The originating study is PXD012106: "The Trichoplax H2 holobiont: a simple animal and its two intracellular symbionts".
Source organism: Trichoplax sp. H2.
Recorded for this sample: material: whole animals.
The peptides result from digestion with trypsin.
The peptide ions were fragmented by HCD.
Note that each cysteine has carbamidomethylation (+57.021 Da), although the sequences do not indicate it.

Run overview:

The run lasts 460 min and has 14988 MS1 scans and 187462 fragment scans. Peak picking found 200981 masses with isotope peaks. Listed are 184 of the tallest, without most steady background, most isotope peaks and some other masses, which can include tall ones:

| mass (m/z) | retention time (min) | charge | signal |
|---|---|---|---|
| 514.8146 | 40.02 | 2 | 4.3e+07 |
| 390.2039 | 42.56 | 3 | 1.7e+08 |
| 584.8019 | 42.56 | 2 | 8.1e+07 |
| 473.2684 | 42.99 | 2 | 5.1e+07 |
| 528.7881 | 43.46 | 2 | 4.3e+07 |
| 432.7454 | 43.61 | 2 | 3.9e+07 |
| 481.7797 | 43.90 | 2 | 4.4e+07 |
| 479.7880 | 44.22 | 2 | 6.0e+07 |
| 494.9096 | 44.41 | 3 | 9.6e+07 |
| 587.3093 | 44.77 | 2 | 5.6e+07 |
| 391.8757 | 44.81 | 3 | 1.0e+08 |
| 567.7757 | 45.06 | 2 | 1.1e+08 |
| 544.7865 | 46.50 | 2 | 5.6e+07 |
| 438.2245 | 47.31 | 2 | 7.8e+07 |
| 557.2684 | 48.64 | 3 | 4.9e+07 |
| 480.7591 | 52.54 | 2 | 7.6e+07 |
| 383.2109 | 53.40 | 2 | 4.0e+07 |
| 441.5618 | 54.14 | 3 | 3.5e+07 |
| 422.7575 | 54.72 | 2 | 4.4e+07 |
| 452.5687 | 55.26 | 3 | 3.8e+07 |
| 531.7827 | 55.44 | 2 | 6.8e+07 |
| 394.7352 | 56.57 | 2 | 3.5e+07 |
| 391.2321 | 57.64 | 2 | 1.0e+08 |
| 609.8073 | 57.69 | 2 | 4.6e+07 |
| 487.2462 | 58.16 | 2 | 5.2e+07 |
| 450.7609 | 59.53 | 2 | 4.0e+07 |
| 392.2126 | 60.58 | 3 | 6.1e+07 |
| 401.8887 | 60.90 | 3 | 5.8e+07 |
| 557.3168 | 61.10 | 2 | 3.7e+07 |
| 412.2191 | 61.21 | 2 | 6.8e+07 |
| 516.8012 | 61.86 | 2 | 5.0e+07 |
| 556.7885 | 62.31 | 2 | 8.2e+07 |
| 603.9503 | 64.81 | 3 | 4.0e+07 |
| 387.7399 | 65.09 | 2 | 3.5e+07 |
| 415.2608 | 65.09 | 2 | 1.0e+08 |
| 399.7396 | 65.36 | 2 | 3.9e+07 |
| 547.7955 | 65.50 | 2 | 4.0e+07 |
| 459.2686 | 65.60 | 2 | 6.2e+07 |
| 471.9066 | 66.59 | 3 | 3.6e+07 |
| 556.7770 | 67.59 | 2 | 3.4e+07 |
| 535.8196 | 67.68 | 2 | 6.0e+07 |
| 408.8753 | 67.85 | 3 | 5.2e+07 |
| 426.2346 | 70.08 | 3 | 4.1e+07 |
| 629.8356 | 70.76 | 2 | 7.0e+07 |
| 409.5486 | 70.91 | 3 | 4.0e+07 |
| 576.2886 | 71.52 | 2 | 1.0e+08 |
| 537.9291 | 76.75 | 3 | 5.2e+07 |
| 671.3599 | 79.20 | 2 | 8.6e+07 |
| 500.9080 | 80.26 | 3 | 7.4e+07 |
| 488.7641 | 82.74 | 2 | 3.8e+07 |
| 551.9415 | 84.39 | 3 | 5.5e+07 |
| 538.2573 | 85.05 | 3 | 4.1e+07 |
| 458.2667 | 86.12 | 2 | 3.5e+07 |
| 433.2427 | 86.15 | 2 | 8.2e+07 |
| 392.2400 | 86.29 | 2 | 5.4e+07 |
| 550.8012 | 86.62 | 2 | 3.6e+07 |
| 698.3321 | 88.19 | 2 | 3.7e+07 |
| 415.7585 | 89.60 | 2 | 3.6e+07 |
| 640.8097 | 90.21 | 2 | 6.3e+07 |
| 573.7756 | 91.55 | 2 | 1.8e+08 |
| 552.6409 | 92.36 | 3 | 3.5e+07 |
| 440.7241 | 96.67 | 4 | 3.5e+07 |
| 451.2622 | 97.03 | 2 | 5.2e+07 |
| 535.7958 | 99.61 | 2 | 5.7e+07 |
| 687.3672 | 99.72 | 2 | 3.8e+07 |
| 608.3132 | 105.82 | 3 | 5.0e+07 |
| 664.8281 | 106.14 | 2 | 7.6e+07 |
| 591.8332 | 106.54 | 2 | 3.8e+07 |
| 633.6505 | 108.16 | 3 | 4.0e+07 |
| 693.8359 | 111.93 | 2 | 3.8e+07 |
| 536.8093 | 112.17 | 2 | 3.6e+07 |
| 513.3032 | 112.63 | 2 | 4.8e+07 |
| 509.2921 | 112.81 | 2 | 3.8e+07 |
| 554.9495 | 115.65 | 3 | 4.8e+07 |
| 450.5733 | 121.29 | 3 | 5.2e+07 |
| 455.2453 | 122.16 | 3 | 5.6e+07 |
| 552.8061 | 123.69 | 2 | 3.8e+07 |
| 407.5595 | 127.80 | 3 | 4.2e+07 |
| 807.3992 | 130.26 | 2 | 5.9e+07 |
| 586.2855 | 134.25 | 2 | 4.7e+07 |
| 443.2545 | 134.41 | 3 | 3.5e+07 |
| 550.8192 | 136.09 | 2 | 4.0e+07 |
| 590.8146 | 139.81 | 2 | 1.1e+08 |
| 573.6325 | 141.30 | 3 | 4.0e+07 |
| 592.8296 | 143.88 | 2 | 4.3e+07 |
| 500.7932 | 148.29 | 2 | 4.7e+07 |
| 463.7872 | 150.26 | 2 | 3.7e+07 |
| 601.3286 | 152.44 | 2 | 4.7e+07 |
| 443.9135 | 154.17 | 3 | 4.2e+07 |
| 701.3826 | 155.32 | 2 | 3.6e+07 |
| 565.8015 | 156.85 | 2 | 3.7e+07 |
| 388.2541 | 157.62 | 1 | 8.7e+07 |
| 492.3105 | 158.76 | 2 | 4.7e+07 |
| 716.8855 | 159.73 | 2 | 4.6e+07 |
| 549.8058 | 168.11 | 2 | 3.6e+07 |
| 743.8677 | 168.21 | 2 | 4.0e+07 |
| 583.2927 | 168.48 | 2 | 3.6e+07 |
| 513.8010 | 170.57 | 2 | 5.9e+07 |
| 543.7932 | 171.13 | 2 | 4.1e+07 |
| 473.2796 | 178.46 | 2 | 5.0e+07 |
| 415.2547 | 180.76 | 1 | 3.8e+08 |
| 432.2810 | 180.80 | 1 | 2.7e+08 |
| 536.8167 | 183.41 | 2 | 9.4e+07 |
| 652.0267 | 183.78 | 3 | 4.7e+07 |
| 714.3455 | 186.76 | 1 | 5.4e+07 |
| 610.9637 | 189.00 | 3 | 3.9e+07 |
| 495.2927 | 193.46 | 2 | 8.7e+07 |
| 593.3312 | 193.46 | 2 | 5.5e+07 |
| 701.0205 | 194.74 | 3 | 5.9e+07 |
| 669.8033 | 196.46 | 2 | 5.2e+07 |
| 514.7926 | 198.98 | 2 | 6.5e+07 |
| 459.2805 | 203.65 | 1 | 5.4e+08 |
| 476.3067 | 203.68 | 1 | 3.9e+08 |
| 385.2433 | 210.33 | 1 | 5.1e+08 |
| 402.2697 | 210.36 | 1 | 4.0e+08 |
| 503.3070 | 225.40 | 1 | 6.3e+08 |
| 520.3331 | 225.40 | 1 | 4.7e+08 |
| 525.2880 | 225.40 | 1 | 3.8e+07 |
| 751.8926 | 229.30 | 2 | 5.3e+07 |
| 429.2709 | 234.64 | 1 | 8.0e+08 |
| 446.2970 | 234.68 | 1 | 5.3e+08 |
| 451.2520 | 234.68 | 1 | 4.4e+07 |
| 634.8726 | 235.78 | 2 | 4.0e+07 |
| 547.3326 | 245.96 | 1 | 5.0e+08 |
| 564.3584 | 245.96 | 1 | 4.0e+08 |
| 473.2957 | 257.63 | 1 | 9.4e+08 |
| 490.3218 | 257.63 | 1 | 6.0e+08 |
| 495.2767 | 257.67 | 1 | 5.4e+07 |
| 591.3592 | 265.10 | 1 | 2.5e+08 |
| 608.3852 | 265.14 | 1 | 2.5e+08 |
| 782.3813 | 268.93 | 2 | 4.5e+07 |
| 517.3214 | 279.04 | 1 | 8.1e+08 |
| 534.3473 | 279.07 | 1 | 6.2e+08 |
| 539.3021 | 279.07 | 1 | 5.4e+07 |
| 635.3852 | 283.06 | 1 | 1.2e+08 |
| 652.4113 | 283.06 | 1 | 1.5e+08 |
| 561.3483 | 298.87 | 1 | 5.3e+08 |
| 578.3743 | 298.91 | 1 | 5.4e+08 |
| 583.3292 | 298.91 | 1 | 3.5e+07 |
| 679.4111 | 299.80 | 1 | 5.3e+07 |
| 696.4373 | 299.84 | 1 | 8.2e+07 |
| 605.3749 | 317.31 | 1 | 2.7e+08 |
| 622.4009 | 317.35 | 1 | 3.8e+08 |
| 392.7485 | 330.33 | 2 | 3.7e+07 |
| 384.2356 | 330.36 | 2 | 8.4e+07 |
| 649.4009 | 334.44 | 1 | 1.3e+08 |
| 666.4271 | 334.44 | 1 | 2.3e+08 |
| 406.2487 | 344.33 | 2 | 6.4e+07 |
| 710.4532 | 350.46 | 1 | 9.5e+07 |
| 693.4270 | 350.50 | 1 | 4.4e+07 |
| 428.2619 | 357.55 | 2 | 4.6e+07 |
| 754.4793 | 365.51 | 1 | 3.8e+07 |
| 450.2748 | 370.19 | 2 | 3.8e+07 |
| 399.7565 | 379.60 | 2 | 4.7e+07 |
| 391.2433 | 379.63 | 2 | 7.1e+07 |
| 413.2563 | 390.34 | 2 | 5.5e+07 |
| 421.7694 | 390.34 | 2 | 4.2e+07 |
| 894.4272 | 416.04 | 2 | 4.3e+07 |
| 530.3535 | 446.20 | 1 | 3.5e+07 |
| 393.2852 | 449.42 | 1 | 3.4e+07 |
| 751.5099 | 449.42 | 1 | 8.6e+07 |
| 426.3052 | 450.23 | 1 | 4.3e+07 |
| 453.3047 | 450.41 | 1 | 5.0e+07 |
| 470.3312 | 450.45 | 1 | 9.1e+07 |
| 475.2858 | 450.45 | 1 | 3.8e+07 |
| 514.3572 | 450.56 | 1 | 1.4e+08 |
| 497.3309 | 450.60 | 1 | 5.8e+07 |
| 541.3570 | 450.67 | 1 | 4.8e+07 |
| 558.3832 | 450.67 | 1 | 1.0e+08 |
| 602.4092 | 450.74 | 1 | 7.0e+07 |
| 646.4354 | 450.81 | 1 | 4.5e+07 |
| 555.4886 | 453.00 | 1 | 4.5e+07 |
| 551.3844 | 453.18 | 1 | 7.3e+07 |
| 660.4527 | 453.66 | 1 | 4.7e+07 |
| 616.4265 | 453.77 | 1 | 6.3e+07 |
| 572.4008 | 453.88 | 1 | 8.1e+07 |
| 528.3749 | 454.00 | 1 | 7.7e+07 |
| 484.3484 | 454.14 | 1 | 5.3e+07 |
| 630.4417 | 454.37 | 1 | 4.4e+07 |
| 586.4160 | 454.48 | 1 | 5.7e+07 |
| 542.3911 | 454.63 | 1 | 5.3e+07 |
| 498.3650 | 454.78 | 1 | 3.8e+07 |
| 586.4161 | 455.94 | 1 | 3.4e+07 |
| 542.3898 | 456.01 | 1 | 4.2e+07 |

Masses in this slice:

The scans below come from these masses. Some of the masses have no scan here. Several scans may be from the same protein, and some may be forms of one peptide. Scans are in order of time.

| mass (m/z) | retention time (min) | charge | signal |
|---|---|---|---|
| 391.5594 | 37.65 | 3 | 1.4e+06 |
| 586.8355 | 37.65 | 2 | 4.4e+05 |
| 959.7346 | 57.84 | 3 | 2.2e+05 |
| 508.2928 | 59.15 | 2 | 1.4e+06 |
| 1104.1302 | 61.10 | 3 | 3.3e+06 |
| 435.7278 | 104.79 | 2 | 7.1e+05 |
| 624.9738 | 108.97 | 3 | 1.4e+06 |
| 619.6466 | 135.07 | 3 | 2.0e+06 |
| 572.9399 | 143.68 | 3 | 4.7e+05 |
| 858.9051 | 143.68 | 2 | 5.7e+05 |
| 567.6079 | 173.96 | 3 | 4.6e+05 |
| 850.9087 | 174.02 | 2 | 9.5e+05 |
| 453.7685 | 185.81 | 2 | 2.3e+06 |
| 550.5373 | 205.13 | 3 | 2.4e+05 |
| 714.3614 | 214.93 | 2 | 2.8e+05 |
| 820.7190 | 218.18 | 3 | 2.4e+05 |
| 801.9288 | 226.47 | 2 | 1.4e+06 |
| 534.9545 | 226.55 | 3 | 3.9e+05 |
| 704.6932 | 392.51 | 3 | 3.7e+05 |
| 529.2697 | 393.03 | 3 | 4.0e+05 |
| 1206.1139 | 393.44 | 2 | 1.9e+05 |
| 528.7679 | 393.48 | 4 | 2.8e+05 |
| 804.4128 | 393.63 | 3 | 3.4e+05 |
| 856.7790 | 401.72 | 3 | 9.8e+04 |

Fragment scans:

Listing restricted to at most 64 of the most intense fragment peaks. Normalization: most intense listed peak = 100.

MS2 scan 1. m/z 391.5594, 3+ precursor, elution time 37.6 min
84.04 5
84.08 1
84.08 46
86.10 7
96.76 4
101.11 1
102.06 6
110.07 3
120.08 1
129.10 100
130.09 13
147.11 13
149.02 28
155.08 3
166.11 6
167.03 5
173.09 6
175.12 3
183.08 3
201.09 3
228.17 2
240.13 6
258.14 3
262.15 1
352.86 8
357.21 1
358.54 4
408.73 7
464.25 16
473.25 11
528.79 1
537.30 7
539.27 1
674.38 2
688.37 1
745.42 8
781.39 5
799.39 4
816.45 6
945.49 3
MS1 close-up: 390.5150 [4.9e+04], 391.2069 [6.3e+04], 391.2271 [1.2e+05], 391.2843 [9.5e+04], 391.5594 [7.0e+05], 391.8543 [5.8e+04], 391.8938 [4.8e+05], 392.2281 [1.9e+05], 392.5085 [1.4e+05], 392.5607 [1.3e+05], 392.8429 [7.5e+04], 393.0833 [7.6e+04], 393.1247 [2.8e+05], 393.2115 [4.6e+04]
Peak annotations: 147.11 is y1 +K | 674.38 is y5 | 745.42 is y6 +A | 816.45 is y7 +A | 408.73 is y7²⁺ | 945.49 is y8 +E | 473.25 is y8²⁺ | 537.30 is y9²⁺ +K | 358.54 is y9³⁺ | 228.17 is b2 +VK | 357.21 is b3 +E | 129.10 is y1-H2O | 130.09 is y1-NH3 | 258.14 is y2-H2O | 464.25 is y8-H2O²⁺ | 528.79 is y9-NH3²⁺ | 84.04 is E-H2O immonium | 84.08 is K-NH3 immonium | 86.10 is L/I immonium | 101.11 is K immonium | 102.06 is E immonium
Proposed sequence: VKEAAERLEK - 99%
From: Peroxisomal 2,4-dienoyl-CoA reductase [(3E)-enoyl-CoA-producing] (TRIADDRAFT_31628, B3S9I0, Trichoplax adhaerens)

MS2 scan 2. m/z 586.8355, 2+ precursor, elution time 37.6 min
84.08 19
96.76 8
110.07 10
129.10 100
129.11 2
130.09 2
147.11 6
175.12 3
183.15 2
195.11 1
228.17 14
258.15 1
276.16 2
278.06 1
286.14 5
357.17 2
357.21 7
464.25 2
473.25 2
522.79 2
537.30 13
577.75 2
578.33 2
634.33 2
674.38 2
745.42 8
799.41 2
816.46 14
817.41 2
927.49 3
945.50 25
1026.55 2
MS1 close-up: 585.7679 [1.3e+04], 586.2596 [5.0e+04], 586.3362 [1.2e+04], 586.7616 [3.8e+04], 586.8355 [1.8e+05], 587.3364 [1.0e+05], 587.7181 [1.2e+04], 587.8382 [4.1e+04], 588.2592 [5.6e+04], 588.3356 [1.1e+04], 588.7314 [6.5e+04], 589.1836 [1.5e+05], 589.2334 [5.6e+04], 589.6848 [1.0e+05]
The same neutral mass as scan 1, in a different charge state and at about the same time. The peaks in common include scan 1's b3, y1, y5, y6, y7, y8, y8²⁺ and y9²⁺.
Peak annotations: 147.11 is y1 +K | 276.16 is y2 +E | 674.38 is y5 +ERL | 745.42 is y6 +A | 816.46 is y7 +A | 945.50 is y8 +E | 473.25 is y8²⁺ | 537.30 is y9²⁺ +K | 228.17 is b2 +VK | 357.21 is b3 +E | 1026.55 is b9 | 129.10 is y1-H2O | 130.09 is y1-NH3 | 258.15 is y2-H2O | 927.49 is y8-H2O | 464.25 is y8-H2O²⁺ | 578.33 is precursor-NH3²⁺ | 84.08 is K-NH3 immonium | 129.11 is R immonium
Proposed sequence: VKEAAERLEK - 99%
From: Peroxisomal 2,4-dienoyl-CoA reductase [(3E)-enoyl-CoA-producing] (TRIADDRAFT_31628, B3S9I0, Trichoplax adhaerens)

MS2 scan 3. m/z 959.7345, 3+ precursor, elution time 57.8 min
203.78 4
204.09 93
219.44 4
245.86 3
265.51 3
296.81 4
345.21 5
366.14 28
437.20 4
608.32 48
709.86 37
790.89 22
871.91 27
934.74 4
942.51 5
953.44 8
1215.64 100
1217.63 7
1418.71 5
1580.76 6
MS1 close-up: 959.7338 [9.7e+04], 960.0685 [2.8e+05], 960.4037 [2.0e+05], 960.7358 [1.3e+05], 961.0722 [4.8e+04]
Peak annotations: no assignments
Proposed sequence: no confident match

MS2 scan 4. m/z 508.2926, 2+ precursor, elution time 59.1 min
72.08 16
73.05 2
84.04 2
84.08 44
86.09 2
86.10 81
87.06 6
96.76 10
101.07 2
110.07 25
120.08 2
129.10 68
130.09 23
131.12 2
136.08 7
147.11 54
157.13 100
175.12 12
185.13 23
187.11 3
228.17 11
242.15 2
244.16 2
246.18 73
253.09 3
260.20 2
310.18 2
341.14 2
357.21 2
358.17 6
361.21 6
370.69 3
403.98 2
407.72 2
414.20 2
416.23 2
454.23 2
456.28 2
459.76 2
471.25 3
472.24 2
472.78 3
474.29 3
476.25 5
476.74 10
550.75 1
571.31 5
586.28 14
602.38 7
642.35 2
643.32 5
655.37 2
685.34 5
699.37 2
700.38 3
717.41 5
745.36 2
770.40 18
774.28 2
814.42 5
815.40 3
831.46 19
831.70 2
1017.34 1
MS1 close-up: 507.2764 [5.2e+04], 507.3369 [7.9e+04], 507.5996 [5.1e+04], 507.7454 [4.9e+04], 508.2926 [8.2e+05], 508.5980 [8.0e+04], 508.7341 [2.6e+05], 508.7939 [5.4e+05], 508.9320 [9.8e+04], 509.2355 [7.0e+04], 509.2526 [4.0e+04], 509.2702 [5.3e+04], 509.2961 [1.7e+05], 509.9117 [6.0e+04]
Peak annotations: 147.11 is y1 +K | 246.18 is y2 +V | 361.21 is y3 +D | 474.29 is y4 +I | 602.38 is y5 +K | 717.41 is y6 +D | 831.46 is y7 +N | 416.23 is y7²⁺ | 472.78 is y8²⁺ +I | 185.13 is b2 +AI | 414.20 is b4 +ND | 655.37 is b6 +KI | 770.40 is b7 +D | 129.10 is y1-H2O | 130.09 is y1-NH3 | 228.17 is y2-H2O | 456.28 is y4-H2O | 700.38 is y6-NH3 | 814.42 is y7-NH3 | 407.72 is y7-NH3²⁺ | 157.13 is a2 | 357.21 is int(DKI) | 358.17 is int(NDK) | 471.25 is int(INDK) | 472.24 is int(DKID) | 72.08 is V immonium | 84.08 is K-NH3 immonium | 86.10 is L/I immonium | 87.06 is N immonium
Proposed sequence: AINDKIDVK - 99%
From: Steroid dehydrogenase (TRIADDRAFT_56757, B3RWI1, Trichoplax adhaerens)

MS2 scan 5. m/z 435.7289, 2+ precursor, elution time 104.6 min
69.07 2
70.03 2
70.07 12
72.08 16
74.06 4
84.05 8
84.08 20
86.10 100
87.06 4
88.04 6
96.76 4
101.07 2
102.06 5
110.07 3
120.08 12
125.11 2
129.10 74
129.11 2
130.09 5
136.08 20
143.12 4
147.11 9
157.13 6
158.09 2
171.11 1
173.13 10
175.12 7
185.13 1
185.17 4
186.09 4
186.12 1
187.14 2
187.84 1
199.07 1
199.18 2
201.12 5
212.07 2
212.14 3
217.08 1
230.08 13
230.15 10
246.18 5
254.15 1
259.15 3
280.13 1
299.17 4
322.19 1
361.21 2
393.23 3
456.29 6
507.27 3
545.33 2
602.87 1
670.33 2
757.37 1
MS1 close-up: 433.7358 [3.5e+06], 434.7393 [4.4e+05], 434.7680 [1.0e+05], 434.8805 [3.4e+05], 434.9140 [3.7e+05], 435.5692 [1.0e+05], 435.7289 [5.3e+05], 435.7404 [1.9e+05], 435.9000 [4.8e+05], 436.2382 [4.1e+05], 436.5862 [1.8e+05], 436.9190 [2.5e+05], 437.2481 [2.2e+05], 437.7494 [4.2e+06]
Peak annotations: 175.12 is y1 +R | 322.19 is y2 +F | 393.23 is y3 +A | 507.27 is y4 +N | 670.33 is y5 +Y | 757.37 is y6 +S | 201.12 is b2 +LS | 158.09 is y1-NH3 | 173.13 is a2 | 86.10 is L/I immonium | 87.06 is N immonium | 120.08 is F immonium | 129.11 is R immonium | 136.08 is Y immonium
Proposed sequence: LSYNAFR - 99%
From: Peroxisomal 2,4-dienoyl-CoA reductase [(3E)-enoyl-CoA-producing] (TRIADDRAFT_31628, B3S9I0, Trichoplax adhaerens)

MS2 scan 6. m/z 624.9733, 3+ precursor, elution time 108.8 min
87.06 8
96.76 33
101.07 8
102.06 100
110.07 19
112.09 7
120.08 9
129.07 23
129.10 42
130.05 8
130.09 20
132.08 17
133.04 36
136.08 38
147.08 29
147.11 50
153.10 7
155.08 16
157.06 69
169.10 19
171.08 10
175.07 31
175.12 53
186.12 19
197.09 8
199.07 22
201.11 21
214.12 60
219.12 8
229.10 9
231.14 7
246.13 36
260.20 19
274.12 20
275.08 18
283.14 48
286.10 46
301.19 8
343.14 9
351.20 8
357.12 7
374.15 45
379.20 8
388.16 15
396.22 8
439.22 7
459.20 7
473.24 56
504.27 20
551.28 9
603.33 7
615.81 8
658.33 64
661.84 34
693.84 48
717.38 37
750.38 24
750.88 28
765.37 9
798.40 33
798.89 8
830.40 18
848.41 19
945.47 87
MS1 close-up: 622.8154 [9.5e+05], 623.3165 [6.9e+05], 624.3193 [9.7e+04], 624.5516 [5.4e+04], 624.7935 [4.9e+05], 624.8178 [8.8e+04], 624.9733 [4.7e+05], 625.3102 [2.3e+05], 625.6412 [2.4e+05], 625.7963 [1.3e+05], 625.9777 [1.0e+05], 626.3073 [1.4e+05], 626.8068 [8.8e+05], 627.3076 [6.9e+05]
Peak annotations: 175.12 is y1 +R | 765.37 is y6 | 658.33 is y12²⁺ | 693.84 is y13²⁺ +A | 750.38 is y14²⁺ +I | 830.40 is y15²⁺ +C | 214.12 is b2 +VN | 374.15 is b3 +C | 661.84 is y13-CH4SO²⁺ | 798.40 is y15-CH4SO²⁺ | 197.09 is b2-NH3 | 357.12 is b3-NH3 | 186.12 is a2 | 388.16 is int(NCI) | 459.20 is int(NCIA) | 551.28 is int(PGPIAD) | 87.06 is N immonium | 102.06 is E immonium | 112.09 is R-NH3 immonium | 133.04 is C(cam) immonium | 750.88 is y14²⁺+i
Proposed sequence: VNCIAPGPIADTEGM(+15.99)RR - 90%
From: Peroxisomal 2,4-dienoyl-CoA reductase [(3E)-enoyl-CoA-producing] (TRIADDRAFT_31628, B3S9I0, Trichoplax adhaerens)

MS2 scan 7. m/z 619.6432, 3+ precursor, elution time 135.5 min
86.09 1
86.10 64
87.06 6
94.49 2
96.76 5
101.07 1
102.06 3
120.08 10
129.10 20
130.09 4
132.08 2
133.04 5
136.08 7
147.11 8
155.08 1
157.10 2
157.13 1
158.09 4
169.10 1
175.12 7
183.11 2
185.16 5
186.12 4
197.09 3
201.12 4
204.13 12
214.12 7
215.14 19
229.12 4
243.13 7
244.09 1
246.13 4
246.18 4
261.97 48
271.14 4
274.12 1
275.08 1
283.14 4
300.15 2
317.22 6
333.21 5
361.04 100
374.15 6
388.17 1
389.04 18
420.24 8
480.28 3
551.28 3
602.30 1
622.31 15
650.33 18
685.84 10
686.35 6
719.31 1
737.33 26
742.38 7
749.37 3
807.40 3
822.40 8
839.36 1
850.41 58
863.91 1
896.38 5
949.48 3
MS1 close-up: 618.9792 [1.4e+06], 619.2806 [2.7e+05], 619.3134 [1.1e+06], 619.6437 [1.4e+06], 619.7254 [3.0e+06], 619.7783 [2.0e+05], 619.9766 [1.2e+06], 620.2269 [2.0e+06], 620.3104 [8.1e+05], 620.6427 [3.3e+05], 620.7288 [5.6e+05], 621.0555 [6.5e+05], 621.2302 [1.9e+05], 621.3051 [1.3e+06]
Compared with scan 6, the neutral mass is about 15.99 Da lighter. Shared peaks include that scan's b2, b3 and y1. Shifted by that mass, divided by the ion's charge: scan 6's y6 to 749.37, y12²⁺ to 650.33, y13²⁺ to 685.84, y14²⁺ to 742.38, y15²⁺ to 822.40.
Peak annotations: 175.12 is y1 +R | 749.37 is y6 | 650.33 is y12²⁺ | 685.84 is y13²⁺ +A | 742.38 is y14²⁺ +I | 822.40 is y15²⁺ +C | 214.12 is b2 +VN | 374.15 is b3 +C | 158.09 is y1-NH3 | 197.09 is b2-NH3 | 186.12 is a2 | 300.15 is int(IAD) | 388.17 is int(NCI) | 551.28 is int(PGPIAD) | 86.10 is L/I immonium | 87.06 is N immonium | 102.06 is E immonium | 133.04 is C(cam) immonium
Proposed sequence: VNCIAPGPIADTEGMRR - 90%
From: Peroxisomal 2,4-dienoyl-CoA reductase [(3E)-enoyl-CoA-producing] (TRIADDRAFT_31628, B3S9I0, Trichoplax adhaerens)
Probably co-isolated: GVNAGGCWNFR (2+, m/z 619.28): 157.10 is b2 | 271.14 is b3 | 622.31 is y4 | 839.36 is y6 | 896.38 is y7

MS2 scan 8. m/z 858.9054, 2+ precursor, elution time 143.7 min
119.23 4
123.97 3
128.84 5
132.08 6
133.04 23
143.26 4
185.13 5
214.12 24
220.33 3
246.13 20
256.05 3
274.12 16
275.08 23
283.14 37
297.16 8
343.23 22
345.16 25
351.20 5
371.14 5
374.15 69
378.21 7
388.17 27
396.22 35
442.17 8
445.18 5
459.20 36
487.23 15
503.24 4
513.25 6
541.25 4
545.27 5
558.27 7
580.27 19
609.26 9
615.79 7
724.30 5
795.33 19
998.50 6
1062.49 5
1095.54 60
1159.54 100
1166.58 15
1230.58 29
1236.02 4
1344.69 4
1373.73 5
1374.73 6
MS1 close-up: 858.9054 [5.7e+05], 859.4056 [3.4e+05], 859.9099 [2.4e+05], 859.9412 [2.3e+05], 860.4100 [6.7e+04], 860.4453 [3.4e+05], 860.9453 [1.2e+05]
Compared with scan 6, the neutral mass is about 156.10 Da lighter. Shared peaks include that scan's b2 and b3. Shifted by that mass, divided by the ion's charge: that scan's y6 to 609.26 (y5 here), y12²⁺ to 580.27 (y11²⁺ here), y13²⁺ to 615.79 (y12²⁺ here).
Peak annotations: 609.26 is y5 | 724.30 is y6 +D | 795.33 is y7 +A | 503.24 is y9²⁺ +PI | 1062.49 is y10 +G | 1159.54 is y11 +P | 580.27 is y11²⁺ | 1230.58 is y12 +A | 615.79 is y12²⁺ | 214.12 is b2 +VN | 374.15 is b3 +C | 487.23 is b4 +I | 558.27 is b5 +A | 545.27 is y5-CH4SO | 998.50 is y10-CH4SO | 1095.54 is y11-CH4SO | 1166.58 is y12-CH4SO | 541.25 is b5-NH3 | 185.13 is int(IA) | 246.13 is int(CI-CO) | 274.12 is int(CI) | 275.08 is int(NC) | 345.16 is int(CIA) | 388.17 is int(NCI) | 459.20 is int(NCIA) | 133.04 is C(cam) immonium
Proposed sequence: VNCIAPGPIADTEGM(+15.99)R - 99%
From: Peroxisomal 2,4-dienoyl-CoA reductase [(3E)-enoyl-CoA-producing] (TRIADDRAFT_31628, B3S9I0, Trichoplax adhaerens)

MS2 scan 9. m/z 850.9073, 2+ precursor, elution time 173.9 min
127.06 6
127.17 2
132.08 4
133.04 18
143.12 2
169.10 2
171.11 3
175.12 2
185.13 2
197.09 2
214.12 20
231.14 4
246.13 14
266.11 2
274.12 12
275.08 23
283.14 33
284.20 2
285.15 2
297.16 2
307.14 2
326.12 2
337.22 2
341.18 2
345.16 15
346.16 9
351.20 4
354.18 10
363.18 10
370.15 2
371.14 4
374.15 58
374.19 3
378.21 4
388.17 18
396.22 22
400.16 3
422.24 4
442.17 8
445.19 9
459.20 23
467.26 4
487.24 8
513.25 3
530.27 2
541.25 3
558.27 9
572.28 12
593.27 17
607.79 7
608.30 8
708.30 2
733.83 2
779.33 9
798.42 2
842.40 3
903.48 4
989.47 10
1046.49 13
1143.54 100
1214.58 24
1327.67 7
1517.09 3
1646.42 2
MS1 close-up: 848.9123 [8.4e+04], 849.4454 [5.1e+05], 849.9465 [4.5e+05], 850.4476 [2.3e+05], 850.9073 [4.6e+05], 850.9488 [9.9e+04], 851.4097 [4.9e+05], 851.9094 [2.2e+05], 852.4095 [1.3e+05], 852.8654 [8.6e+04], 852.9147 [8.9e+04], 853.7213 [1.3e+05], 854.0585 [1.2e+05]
Compared with scan 8, this peptide measures about 16.00 Da lighter. Recurring here: that scan's b2, b3, b4 and b5. Moved by the same mass: that scan's y5 to 593.27, y6 to 708.30, y7 to 779.33, y10 to 1046.49, y11 to 1143.54.
Peak annotations: 175.12 is y1 +R | 363.18 is y3 +GM | 593.27 is y5 +TE | 708.30 is y6 +D | 779.33 is y7 +A | 989.47 is y9 +PI | 1046.49 is y10 +G | 1143.54 is y11 +P | 572.28 is y11²⁺ | 1214.58 is y12 +A | 607.79 is y12²⁺ | 1327.67 is y13 +I | 214.12 is b2 +VN | 374.15 is b3 +C | 487.24 is b4 +I | 558.27 is b5 +A | 197.09 is b2-NH3 | 541.25 is b5-NH3 | 346.16 is a3 | 530.27 is a5 | 169.10 is int(AP) | 185.13 is int(IA) | 246.13 is int(CI-CO) | 274.12 is int(CI) | 275.08 is int(NC) | 345.16 is int(CIA) | 388.17 is int(NCI) | 459.20 is int(NCIA) | 133.04 is C(cam) immonium | 608.30 is y12²⁺+i
Proposed sequence: VNCIAPGPIADTEGMR - 99%
From: Peroxisomal 2,4-dienoyl-CoA reductase [(3E)-enoyl-CoA-producing] (TRIADDRAFT_31628, B3S9I0, Trichoplax adhaerens)

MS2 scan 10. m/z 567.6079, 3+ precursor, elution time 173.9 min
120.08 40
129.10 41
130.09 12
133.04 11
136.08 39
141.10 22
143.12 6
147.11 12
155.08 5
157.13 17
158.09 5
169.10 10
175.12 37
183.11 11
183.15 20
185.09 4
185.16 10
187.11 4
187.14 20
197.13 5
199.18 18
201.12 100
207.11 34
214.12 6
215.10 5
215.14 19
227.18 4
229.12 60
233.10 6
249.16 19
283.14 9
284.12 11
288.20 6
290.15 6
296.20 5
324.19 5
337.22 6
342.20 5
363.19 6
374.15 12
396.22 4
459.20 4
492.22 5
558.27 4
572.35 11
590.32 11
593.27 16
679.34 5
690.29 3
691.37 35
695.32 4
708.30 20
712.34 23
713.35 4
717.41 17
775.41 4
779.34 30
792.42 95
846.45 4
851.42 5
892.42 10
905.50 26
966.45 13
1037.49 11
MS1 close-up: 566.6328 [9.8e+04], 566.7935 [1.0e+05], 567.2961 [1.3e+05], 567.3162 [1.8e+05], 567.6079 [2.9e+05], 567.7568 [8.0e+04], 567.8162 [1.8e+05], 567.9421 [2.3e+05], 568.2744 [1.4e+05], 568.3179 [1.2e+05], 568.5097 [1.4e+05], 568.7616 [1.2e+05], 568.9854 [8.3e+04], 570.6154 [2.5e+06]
The same neutral mass as scan 9, in a different charge state and at about the same time. The peaks in common include that scan's b2, b3, b5, y1, y5, y6 and y7.
Peak annotations: 175.12 is y1 +R | 492.22 is y4 +EGM | 593.27 is y5 +T | 708.30 is y6 +D | 779.34 is y7 +A | 892.42 is y8 +I | 214.12 is b2 +VN | 374.15 is b3 +C | 558.27 is b5 +IA | 712.34 is b7 +PG | 158.09 is y1-NH3 | 690.29 is y6-H2O | 695.32 is b7-NH3 | 133.04 is C(cam) immonium
Proposed sequence: VNCIAPGPIADTEGMR - 99%
From: Peroxisomal 2,4-dienoyl-CoA reductase [(3E)-enoyl-CoA-producing] (TRIADDRAFT_31628, B3S9I0, Trichoplax adhaerens)
Probably co-isolated: DLITTNLTSR (2+, m/z 567.31): 229.12 is b2 | 342.20 is b3 | 590.32 is y5 | 691.37 is y6 | 792.42 is y7 | 905.50 is y8

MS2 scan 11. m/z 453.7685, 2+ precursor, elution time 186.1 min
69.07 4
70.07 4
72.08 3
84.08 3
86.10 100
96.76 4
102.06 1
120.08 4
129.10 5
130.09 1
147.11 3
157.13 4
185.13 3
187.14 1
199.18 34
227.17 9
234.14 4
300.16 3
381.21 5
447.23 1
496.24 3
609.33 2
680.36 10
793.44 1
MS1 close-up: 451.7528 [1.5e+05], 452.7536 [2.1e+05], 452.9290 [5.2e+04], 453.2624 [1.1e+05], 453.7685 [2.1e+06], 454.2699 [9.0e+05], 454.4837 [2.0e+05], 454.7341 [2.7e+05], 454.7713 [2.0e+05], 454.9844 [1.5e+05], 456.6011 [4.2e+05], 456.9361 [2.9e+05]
Peak annotations: 147.11 is y1 +K | 234.14 is y2 +S | 381.21 is y3 +F | 496.24 is y4 +D | 609.33 is y5 +I | 680.36 is y6 +A | 793.44 is y7 +L | 227.17 is b2 +IL | 129.10 is y1-H2O | 130.09 is y1-NH3 | 199.18 is a2 | 157.13 is int(LA-CO) | 185.13 is int(LA) | 300.16 is int(AID) | 447.23 is int(AIDF) | 84.08 is K-NH3 immonium | 86.10 is L/I immonium | 120.08 is F immonium
Proposed sequence: ILAIDFSK - 99%
From: Steroid dehydrogenase (TRIADDRAFT_56757, B3RWI1, Trichoplax adhaerens)

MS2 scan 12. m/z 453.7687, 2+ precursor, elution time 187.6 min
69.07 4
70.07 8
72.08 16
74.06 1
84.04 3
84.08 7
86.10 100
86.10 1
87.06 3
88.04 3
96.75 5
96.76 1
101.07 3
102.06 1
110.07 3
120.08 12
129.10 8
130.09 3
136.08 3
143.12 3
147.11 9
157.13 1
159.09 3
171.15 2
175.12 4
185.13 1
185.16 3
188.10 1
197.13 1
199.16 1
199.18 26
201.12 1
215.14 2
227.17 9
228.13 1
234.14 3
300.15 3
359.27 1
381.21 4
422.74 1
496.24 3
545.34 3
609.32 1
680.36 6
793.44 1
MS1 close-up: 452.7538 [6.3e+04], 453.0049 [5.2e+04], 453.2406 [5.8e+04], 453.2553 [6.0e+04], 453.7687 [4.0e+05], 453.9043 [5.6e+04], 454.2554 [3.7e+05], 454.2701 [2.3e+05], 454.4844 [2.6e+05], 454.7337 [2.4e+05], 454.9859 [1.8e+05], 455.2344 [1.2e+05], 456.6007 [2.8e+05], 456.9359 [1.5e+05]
The same precursor as scan 11, but 2 min later. Shared peaks include scan 11's b2, y1, y2, y3, y4, y5, y6 and y7.
Peak annotations: 147.11 is y1 +K | 234.14 is y2 +S | 381.21 is y3 +F | 496.24 is y4 +D | 609.32 is y5 +I | 680.36 is y6 +A | 793.44 is y7 +L | 227.17 is b2 +IL | 129.10 is y1-H2O | 130.09 is y1-NH3 | 199.18 is a2 | 157.13 is int(LA-CO) | 185.13 is int(LA) | 300.15 is int(AID) | 84.08 is K-NH3 immonium | 86.10 is L/I immonium | 88.04 is D immonium | 120.08 is F immonium
Proposed sequence: ILAIDFSK - 99%
From: Steroid dehydrogenase (TRIADDRAFT_56757, B3RWI1, Trichoplax adhaerens)

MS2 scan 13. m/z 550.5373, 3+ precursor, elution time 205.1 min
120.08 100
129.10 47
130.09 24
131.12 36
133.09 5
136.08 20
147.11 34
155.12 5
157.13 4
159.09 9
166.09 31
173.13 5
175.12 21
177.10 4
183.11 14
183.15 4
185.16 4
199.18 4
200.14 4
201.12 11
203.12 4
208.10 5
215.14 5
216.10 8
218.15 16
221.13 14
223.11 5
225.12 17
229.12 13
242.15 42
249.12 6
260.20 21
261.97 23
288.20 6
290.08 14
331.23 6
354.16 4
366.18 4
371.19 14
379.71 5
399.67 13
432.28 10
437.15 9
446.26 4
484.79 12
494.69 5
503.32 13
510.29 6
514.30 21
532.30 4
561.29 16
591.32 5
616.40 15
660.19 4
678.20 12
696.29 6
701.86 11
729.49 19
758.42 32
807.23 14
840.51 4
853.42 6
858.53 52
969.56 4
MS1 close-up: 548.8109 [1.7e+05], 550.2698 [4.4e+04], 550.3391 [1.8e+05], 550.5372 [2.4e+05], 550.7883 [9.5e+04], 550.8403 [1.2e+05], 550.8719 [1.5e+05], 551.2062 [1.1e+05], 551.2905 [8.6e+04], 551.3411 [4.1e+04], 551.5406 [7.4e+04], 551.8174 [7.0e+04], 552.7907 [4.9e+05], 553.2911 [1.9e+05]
Peak annotations: no assignments
Proposed sequence: unknown

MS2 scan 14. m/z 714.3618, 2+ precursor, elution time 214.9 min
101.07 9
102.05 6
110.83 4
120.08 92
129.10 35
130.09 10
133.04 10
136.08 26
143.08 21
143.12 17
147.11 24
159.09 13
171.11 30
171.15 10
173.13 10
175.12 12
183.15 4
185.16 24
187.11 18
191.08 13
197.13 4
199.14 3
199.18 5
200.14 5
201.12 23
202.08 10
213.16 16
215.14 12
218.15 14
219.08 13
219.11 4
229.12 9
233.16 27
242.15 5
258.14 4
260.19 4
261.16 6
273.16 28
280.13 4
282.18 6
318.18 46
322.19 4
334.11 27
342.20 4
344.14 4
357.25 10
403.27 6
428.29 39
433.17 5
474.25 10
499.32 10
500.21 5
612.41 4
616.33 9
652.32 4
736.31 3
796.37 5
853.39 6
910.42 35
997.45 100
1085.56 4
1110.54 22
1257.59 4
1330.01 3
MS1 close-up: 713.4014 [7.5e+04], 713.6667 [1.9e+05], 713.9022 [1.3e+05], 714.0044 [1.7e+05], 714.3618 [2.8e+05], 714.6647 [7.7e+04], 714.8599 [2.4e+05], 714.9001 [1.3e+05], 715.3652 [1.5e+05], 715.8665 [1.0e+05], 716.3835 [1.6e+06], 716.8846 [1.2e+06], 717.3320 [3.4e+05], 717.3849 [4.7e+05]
Peak annotations: 175.12 is y1 +R | 322.19 is y2 +F | 652.32 is y5 +GIC | 796.37 is y7 +GS | 853.39 is y8 +G | 910.42 is y9 +G | 997.45 is y10 +S | 1110.54 is y11 +I | 1257.59 is y12 +F | 171.11 is b2 +VA | 318.18 is b3 +F | 143.12 is a2 | 202.08 is int(SGG) | 258.14 is int(ISG) | 120.08 is F immonium | 133.04 is C(cam) immonium
Proposed sequence: VAFISGGGSGICFR - 99%
From: Peroxisomal 2,4-dienoyl-CoA reductase [(3E)-enoyl-CoA-producing] (TRIADDRAFT_31628, B3S9I0, Trichoplax adhaerens)

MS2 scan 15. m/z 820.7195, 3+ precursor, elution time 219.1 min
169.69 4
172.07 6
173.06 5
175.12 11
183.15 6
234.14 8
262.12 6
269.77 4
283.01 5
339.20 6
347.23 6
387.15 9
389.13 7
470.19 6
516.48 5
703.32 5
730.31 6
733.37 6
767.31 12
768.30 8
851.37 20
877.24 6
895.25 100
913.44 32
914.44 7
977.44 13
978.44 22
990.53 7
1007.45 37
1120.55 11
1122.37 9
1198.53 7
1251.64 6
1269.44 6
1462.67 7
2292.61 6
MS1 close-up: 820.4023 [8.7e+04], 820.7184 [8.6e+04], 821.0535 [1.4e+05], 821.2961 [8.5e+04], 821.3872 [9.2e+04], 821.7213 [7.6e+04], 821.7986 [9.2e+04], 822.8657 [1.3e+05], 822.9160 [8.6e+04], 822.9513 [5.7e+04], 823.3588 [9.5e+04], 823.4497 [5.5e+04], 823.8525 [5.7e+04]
Peak annotations: no assignments
Proposed sequence: no peptide assigned

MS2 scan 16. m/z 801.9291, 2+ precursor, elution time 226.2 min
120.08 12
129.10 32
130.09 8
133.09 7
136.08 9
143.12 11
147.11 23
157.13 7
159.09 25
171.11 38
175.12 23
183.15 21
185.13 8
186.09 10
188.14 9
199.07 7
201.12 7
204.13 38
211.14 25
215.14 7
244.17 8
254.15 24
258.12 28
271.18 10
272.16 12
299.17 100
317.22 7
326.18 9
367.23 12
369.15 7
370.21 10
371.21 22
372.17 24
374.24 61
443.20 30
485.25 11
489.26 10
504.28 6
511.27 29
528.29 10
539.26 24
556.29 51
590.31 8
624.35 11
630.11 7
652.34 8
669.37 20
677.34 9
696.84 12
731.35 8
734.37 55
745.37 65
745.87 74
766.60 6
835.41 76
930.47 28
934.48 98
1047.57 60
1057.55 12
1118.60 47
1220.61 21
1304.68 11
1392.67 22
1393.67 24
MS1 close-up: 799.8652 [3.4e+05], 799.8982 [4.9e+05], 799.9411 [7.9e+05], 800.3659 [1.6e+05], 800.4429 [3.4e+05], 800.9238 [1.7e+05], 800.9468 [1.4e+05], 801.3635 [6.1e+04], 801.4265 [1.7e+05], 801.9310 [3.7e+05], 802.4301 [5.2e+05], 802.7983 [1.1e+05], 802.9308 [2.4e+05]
Peak annotations: 147.11 is y1 +K | 204.13 is y2 +G | 317.22 is y3 +I | 374.24 is y4 +G | 489.26 is y5 +D | 590.31 is y6 +T | 677.34 is y7 +S | 734.37 is y8 +G | 835.41 is y9 +T | 934.48 is y10 +V | 1047.57 is y11 +I | 1118.60 is y12 +A | 1304.68 is y13 +W | 171.11 is b2 +LG | 299.17 is b3 +Q | 485.25 is b4 +W | 556.29 is b5 +A | 669.37 is b6 +I | 129.10 is y1-H2O | 130.09 is y1-NH3 | 539.26 is b5-NH3 | 652.34 is b6-NH3 | 143.12 is a2 | 271.18 is a3 | 528.29 is a5 | 157.13 is int(AI-CO) | 185.13 is int(AI) | 186.09 is int(GQ) | 201.12 is int(VT) | 258.12 is int(WA) | 371.21 is int(WAI) | 372.17 is int(GQW) | 443.20 is int(GQWA) | 159.09 is W immonium
Proposed sequence: LGQWAIVTGSTDGIGK - 99%
From: Steroid dehydrogenase (TRIADDRAFT_56757, B3RWI1, Trichoplax adhaerens)

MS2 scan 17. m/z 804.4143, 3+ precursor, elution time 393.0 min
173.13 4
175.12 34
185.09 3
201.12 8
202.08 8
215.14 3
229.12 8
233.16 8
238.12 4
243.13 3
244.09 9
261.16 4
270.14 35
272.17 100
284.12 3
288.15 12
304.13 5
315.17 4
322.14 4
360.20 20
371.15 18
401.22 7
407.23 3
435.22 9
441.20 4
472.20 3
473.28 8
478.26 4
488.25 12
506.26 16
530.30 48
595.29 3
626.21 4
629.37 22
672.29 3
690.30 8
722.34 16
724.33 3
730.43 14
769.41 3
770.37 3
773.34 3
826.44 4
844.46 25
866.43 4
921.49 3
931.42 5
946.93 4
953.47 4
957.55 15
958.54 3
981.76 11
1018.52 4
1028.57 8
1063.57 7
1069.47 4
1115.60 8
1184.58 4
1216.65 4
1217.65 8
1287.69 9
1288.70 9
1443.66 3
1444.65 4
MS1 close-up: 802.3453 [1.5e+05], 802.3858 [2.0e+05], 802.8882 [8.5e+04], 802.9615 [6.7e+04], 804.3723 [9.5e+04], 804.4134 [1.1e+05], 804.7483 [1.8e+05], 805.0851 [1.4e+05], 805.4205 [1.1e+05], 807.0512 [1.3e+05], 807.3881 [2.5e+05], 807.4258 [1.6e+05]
Peak annotations: 175.12 is y1 +R | 360.20 is y3 +AN | 473.28 is y4 +I | 530.30 is y5 +G | 629.37 is y6 +V | 730.43 is y7 +T | 844.46 is y8 +N | 957.55 is y9 +L | 1028.57 is y10 +A | 1115.60 is y11 +S | 1216.65 is y12 +T | 1287.69 is y13 +A | 953.47 is y19²⁺ | 288.15 is b3 +SSL | 435.22 is b4 +F | 506.26 is b5 +A | 826.44 is y8-H2O | 270.14 is b3-H2O | 488.25 is b5-H2O | 407.23 is a4 | 478.26 is a5 | 173.13 is int(SL-CO) | 185.09 is int(PS) | 201.12 is int(SL) | 233.16 is int(LF-CO) | 261.16 is int(LF) | 315.17 is int(NTV) | 371.15 is int(PSAD) | 472.20 is int(PSADT) | 1288.70 is y13+i
Proposed sequence: SSLFAPSADTFATSALNTVGIANR - 99%
From: Steroid dehydrogenase (TRIADDRAFT_56757, B3RWI1, Trichoplax adhaerens)

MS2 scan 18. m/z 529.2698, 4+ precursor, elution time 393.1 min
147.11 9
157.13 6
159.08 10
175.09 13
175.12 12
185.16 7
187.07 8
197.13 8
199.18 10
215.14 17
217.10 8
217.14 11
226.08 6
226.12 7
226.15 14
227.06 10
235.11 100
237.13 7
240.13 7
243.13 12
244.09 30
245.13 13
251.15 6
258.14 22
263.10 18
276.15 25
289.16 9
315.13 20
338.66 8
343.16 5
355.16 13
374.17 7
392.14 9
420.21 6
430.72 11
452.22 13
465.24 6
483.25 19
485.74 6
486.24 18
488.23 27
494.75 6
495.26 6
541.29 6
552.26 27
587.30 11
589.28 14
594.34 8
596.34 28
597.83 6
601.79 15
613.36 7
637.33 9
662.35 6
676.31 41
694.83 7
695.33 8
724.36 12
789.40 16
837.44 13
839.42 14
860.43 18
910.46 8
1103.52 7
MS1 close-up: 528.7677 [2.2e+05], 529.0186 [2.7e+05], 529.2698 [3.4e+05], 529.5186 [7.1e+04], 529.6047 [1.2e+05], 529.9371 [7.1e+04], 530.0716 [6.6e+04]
Peak annotations: 175.12 is y1 +R | 289.16 is y2 +N | 452.22 is y3 +Y | 589.28 is y4 +H | 676.31 is y5 +S | 338.66 is y5²⁺ | 789.40 is y6 +L | 860.43 is y7 +A | 430.72 is y7²⁺ | 494.75 is y8²⁺ +Q | 1103.52 is y9 +D | 552.26 is y9²⁺ | 601.79 is y10²⁺ +V | 694.83 is y12²⁺ +DA | 226.15 is b2 +KP | 483.25 is b4 +QE | 596.34 is b5 +I | 839.42 is b7 +QD | 420.21 is b7²⁺ | 910.46 is b8 +A | 485.74 is y8-H2O²⁺ | 486.24 is y8-NH3²⁺ | 465.24 is b4-H2O | 315.13 is int(QDA) | 343.16 is int(VDQ) | 355.16 is int(PQE) | 695.33 is y12²⁺+i
Proposed sequence: KPQEIQDAVDQALSHYNR with an M+2 precursor - 99%
From: Peroxisomal 2,4-dienoyl-CoA reductase [(3E)-enoyl-CoA-producing] (TRIADDRAFT_31628, B3S9I0, Trichoplax adhaerens)

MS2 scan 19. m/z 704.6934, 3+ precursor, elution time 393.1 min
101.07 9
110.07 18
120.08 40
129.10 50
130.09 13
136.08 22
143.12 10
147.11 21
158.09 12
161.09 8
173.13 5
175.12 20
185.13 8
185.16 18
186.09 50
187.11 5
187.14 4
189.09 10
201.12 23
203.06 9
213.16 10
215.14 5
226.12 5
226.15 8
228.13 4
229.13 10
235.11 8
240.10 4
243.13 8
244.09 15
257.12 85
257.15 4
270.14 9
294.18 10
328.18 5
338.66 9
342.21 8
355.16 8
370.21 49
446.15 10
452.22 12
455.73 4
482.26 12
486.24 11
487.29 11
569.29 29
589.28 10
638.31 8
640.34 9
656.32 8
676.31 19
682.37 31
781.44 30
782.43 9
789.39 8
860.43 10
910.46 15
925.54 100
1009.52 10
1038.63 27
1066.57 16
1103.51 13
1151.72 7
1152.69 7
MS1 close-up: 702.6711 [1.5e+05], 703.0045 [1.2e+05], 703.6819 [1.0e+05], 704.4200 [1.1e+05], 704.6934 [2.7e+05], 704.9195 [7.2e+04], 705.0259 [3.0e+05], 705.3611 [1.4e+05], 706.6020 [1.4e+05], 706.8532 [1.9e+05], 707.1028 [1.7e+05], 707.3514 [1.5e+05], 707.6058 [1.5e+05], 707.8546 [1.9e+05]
Peak annotations: 175.12 is y1 +R | 452.22 is y3 +YN | 589.28 is y4 +H | 676.31 is y5 +S | 338.66 is y5²⁺ | 789.39 is y6 +L | 860.43 is y7 +A | 1103.51 is y9 +DQ | 226.15 is b2 +KP | 910.46 is b8 | 455.73 is b8²⁺ | 1009.52 is b9 +V | 158.09 is y1-NH3 | 486.24 is y8-NH3²⁺ | 101.07 is Q immonium | 110.07 is H immonium | 136.08 is Y immonium
Proposed sequence: KPQEIQDAVDQALSHYNR - 90%
From: Peroxisomal 2,4-dienoyl-CoA reductase [(3E)-enoyl-CoA-producing] (TRIADDRAFT_31628, B3S9I0, Trichoplax adhaerens)
Probably co-isolated: TSVDLSAVSDAGDIVLSSTFK (3+, m/z 704.70): 147.11 is y1 | 189.09 is b2 | 294.18 is y2 | 482.26 is y4 | 569.29 is y5 | 682.37 is y6 | 781.44 is y7 | 1066.57 is y10

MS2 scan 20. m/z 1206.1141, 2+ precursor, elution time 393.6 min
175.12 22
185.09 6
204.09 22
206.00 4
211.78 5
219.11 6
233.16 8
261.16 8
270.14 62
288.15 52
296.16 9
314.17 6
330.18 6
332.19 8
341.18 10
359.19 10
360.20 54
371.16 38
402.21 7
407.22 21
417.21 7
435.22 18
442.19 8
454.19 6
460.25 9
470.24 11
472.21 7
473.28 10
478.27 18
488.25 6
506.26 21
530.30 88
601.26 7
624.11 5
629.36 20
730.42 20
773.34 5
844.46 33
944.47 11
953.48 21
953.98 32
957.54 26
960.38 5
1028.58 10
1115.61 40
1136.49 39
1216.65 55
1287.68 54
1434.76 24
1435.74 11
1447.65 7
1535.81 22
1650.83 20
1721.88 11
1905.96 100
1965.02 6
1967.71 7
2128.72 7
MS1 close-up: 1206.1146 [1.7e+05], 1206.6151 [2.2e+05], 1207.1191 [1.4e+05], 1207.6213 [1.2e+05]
The same neutral mass as scan 17, at another charge. Recurring here: scan 17's y7, y8, y9, y10, y11, y12, y13 and y19²⁺.
Peak annotations: 175.12 is y1 +R | 360.20 is y3 +AN | 473.28 is y4 +I | 530.30 is y5 +G | 629.36 is y6 +V | 730.42 is y7 +T | 844.46 is y8 +N | 957.54 is y9 +L | 1028.58 is y10 +A | 1115.61 is y11 +S | 1216.65 is y12 +T | 1287.68 is y13 +A | 1434.76 is y14 +F | 1535.81 is y15 +T | 1650.83 is y16 +D | 1721.88 is y17 +A | 1905.96 is y19 +PS | 953.48 is y19²⁺ | 288.15 is b3 +SSL | 435.22 is b4 +F | 506.26 is b5 +A | 944.47 is y19-H2O²⁺ | 270.14 is b3-H2O | 417.21 is b4-H2O | 488.25 is b5-H2O | 407.22 is a4 | 185.09 is int(PS) | 233.16 is int(LF-CO) | 261.16 is int(LF) | 332.19 is int(LFA) | 371.16 is int(PSAD) | 953.98 is y19²⁺+i
Proposed sequence: SSLFAPSADTFATSALNTVGIANR - 99%
From: Steroid dehydrogenase (TRIADDRAFT_56757, B3RWI1, Trichoplax adhaerens)

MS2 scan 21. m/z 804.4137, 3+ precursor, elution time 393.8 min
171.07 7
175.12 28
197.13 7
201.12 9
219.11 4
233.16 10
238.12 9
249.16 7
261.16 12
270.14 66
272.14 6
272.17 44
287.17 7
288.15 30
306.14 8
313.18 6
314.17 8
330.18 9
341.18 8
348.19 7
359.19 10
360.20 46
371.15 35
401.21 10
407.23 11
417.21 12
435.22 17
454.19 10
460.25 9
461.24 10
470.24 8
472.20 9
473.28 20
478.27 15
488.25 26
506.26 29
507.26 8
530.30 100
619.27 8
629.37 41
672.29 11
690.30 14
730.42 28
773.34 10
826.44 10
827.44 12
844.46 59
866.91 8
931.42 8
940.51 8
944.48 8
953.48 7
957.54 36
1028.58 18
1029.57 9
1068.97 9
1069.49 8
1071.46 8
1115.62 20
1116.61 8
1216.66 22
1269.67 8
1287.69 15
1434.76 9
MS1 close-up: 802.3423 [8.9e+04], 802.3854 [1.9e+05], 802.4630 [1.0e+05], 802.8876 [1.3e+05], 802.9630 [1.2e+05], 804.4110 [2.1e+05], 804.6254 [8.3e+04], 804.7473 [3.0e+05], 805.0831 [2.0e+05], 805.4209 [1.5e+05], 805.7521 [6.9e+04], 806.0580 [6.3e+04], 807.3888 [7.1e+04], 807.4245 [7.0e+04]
The same precursor as scan 17. The peaks in common include that scan's y7, y8, y9, y10, y11, y12, y13 and y19²⁺.
Peak annotations: 175.12 is y1 +R | 360.20 is y3 +AN | 473.28 is y4 +I | 530.30 is y5 +G | 629.37 is y6 +V | 730.42 is y7 +T | 844.46 is y8 +N | 957.54 is y9 +L | 1028.58 is y10 +A | 1115.62 is y11 +S | 1216.66 is y12 +T | 1287.69 is y13 +A | 1434.76 is y14 +F | 953.48 is y19²⁺ | 288.15 is b3 +SSL | 435.22 is b4 +F | 506.26 is b5 +A | 272.14 is y2-NH3 | 826.44 is y8-H2O | 827.44 is y8-NH3 | 940.51 is y9-NH3 | 944.48 is y19-H2O²⁺ | 270.14 is b3-H2O | 417.21 is b4-H2O | 488.25 is b5-H2O | 407.23 is a4 | 478.27 is a5 | 201.12 is int(SL) | 219.11 is int(FA) | 233.16 is int(LF-CO) | 261.16 is int(LF) | 330.18 is int(SLF-H2O) | 348.19 is int(SLF) | 371.15 is int(PSAD) | 472.20 is int(PSADT) | 619.27 is int(PSADTF)
Proposed sequence: SSLFAPSADTFATSALNTVGIANR - 99%
From: Steroid dehydrogenase (TRIADDRAFT_56757, B3RWI1, Trichoplax adhaerens)

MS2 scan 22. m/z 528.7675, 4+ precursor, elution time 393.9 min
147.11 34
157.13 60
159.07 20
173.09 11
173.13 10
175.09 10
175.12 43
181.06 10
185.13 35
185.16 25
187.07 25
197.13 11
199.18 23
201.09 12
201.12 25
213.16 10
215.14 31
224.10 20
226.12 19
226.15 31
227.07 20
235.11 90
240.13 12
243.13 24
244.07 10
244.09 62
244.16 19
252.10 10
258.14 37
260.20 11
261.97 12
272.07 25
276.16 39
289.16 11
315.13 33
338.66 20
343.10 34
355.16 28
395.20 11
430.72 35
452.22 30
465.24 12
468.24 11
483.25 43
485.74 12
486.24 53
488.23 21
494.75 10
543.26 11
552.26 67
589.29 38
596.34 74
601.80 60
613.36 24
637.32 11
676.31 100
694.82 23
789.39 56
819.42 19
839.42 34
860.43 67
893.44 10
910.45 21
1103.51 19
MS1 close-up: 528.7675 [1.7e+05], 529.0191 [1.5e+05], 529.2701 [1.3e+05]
Same neutral mass as scan 19, at another charge. Shared peaks include scan 19's y1, y3, y4, y5, y5²⁺, y6, y7 and y9.
Peak annotations: 175.12 is y1 +R | 289.16 is y2 +N | 452.22 is y3 +Y | 589.29 is y4 +H | 676.31 is y5 +S | 338.66 is y5²⁺ | 789.39 is y6 +L | 395.20 is y6²⁺ | 860.43 is y7 +A | 430.72 is y7²⁺ | 494.75 is y8²⁺ +Q | 1103.51 is y9 +D | 552.26 is y9²⁺ | 601.80 is y10²⁺ +V | 637.32 is y11²⁺ +A | 694.82 is y12²⁺ +D | 226.15 is b2 +KP | 483.25 is b4 +QE | 596.34 is b5 +I | 839.42 is b7 +QD | 910.45 is b8 +A | 485.74 is y8-H2O²⁺ | 486.24 is y8-NH3²⁺ | 543.26 is y9-H2O²⁺ | 465.24 is b4-H2O | 893.44 is b8-NH3 | 157.13 is int(AL-CO) | 159.07 is int(DA-CO) | 173.13 is int(LS-CO) | 185.13 is int(AL) | 187.07 is int(DA) | 201.12 is int(LS) | 215.14 is int(EI-CO) | 226.12 is int(PQ) | 243.13 is int(EI) | 244.09 is int(QD) | 315.13 is int(QDA) | 355.16 is int(PQE) | 468.24 is int(PQEI)
Proposed sequence: KPQEIQDAVDQALSHYNR - 99%
From: Peroxisomal 2,4-dienoyl-CoA reductase [(3E)-enoyl-CoA-producing] (TRIADDRAFT_31628, B3S9I0, Trichoplax adhaerens)

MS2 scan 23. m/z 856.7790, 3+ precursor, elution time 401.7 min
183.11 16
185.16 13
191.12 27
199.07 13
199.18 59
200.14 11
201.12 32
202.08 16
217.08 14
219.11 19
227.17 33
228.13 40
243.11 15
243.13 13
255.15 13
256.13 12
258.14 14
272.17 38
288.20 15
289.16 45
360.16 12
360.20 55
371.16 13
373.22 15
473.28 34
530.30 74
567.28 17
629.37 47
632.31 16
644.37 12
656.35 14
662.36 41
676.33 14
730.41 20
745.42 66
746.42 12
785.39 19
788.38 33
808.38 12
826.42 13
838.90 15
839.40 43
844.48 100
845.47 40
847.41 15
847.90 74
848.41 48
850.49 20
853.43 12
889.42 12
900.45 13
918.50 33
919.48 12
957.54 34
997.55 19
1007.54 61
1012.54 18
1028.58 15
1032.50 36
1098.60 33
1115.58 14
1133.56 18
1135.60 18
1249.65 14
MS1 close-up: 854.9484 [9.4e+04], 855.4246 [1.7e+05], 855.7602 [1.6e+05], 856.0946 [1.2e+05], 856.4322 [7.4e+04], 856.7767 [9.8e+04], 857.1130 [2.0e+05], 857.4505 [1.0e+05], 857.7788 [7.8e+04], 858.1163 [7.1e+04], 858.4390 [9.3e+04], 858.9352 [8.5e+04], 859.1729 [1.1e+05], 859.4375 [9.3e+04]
Peak annotations: 289.16 is y2 +NR | 360.20 is y3 +A | 473.28 is y4 +I | 530.30 is y5 +G | 629.37 is y6 +V | 730.41 is y7 +T | 957.54 is y9 +LN | 1028.58 is y10 +A | 662.36 is b6 | 1032.50 is b10 | 1133.56 is b11 +T | 567.28 is b11²⁺ | 676.33 is b13²⁺ +FA | 900.45 is b9-NH3 | 632.31 is b12-NH3²⁺ | 853.43 is b17-H2O²⁺ | 256.13 is int(APS) | 258.14 is int(TVG) | 371.16 is int(PSAD)
Proposed sequence: RSSLFAPSADTFATSALNTVGIANR with an M+1 precursor - 99%
From: Steroid dehydrogenase (TRIADDRAFT_56757, B3RWI1, Trichoplax adhaerens)

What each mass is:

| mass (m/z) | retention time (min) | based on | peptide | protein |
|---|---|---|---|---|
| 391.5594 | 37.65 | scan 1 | VKEAAERLEK | Peroxisomal 2,4-dienoyl-CoA reductase [(3E)-enoyl-CoA-producing] (B3S9I0) |
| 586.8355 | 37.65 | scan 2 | VKEAAERLEK | Peroxisomal 2,4-dienoyl-CoA reductase [(3E)-enoyl-CoA-producing] (B3S9I0) |
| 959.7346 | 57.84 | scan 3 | unlabelled | - |
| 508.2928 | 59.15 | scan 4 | AINDKIDVK | Steroid dehydrogenase (B3RWI1) |
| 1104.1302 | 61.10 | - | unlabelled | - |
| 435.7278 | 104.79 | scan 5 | LSYNAFR | Peroxisomal 2,4-dienoyl-CoA reductase [(3E)-enoyl-CoA-producing] (B3S9I0) |
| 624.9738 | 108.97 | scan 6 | VNCIAPGPIADTEGM(+15.99)RR | Peroxisomal 2,4-dienoyl-CoA reductase [(3E)-enoyl-CoA-producing] (B3S9I0) |
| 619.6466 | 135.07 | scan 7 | VNCIAPGPIADTEGMRR | Peroxisomal 2,4-dienoyl-CoA reductase [(3E)-enoyl-CoA-producing] (B3S9I0) |
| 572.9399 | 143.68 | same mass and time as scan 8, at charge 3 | VNCIAPGPIADTEGM(+15.99)R | Peroxisomal 2,4-dienoyl-CoA reductase [(3E)-enoyl-CoA-producing] (B3S9I0) |
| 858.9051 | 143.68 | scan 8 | VNCIAPGPIADTEGM(+15.99)R | Peroxisomal 2,4-dienoyl-CoA reductase [(3E)-enoyl-CoA-producing] (B3S9I0) |
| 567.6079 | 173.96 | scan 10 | VNCIAPGPIADTEGMR | Peroxisomal 2,4-dienoyl-CoA reductase [(3E)-enoyl-CoA-producing] (B3S9I0) |
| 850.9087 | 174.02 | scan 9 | VNCIAPGPIADTEGMR | Peroxisomal 2,4-dienoyl-CoA reductase [(3E)-enoyl-CoA-producing] (B3S9I0) |
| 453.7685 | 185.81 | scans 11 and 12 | ILAIDFSK | Steroid dehydrogenase (B3RWI1) |
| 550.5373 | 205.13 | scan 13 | unlabelled | - |
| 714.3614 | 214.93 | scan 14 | VAFISGGGSGICFR | Peroxisomal 2,4-dienoyl-CoA reductase [(3E)-enoyl-CoA-producing] (B3S9I0) |
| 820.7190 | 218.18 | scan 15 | unlabelled | - |
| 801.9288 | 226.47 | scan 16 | LGQWAIVTGSTDGIGK | Steroid dehydrogenase (B3RWI1) |
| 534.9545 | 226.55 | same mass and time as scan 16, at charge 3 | LGQWAIVTGSTDGIGK | Steroid dehydrogenase (B3RWI1) |
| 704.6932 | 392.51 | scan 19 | KPQEIQDAVDQALSHYNR | Peroxisomal 2,4-dienoyl-CoA reductase [(3E)-enoyl-CoA-producing] (B3S9I0) |
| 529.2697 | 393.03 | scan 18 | KPQEIQDAVDQALSHYNR with an M+2 precursor | Peroxisomal 2,4-dienoyl-CoA reductase [(3E)-enoyl-CoA-producing] (B3S9I0) |
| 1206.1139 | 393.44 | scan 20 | SSLFAPSADTFATSALNTVGIANR | Steroid dehydrogenase (B3RWI1) |
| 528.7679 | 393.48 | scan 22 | KPQEIQDAVDQALSHYNR | Peroxisomal 2,4-dienoyl-CoA reductase [(3E)-enoyl-CoA-producing] (B3S9I0) |
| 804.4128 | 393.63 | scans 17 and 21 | SSLFAPSADTFATSALNTVGIANR | Steroid dehydrogenase (B3RWI1) |
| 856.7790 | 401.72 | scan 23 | RSSLFAPSADTFATSALNTVGIANR with an M+1 precursor | Steroid dehydrogenase (B3RWI1) |

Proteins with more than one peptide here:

- Scans 1, 2, 5, 6, 7, 8, 9, 10, 14, 18, 19 and 22: 6 peptides of Peroxisomal 2,4-dienoyl-CoA reductase [(3E)-enoyl-CoA-producing] (TRIADDRAFT_31628, B3S9I0, Trichoplax adhaerens). These scans cover residues 25-38, 60-69, 84-101, 120-126 and 198-214 of its 289 residues.
- Scans 4, 11, 12, 16, 17, 20, 21 and 23: 5 peptides of Steroid dehydrogenase (TRIADDRAFT_56757, B3RWI1, Trichoplax adhaerens). These scans cover residues 54-69, 101-117 and 249-273 of its 318 residues.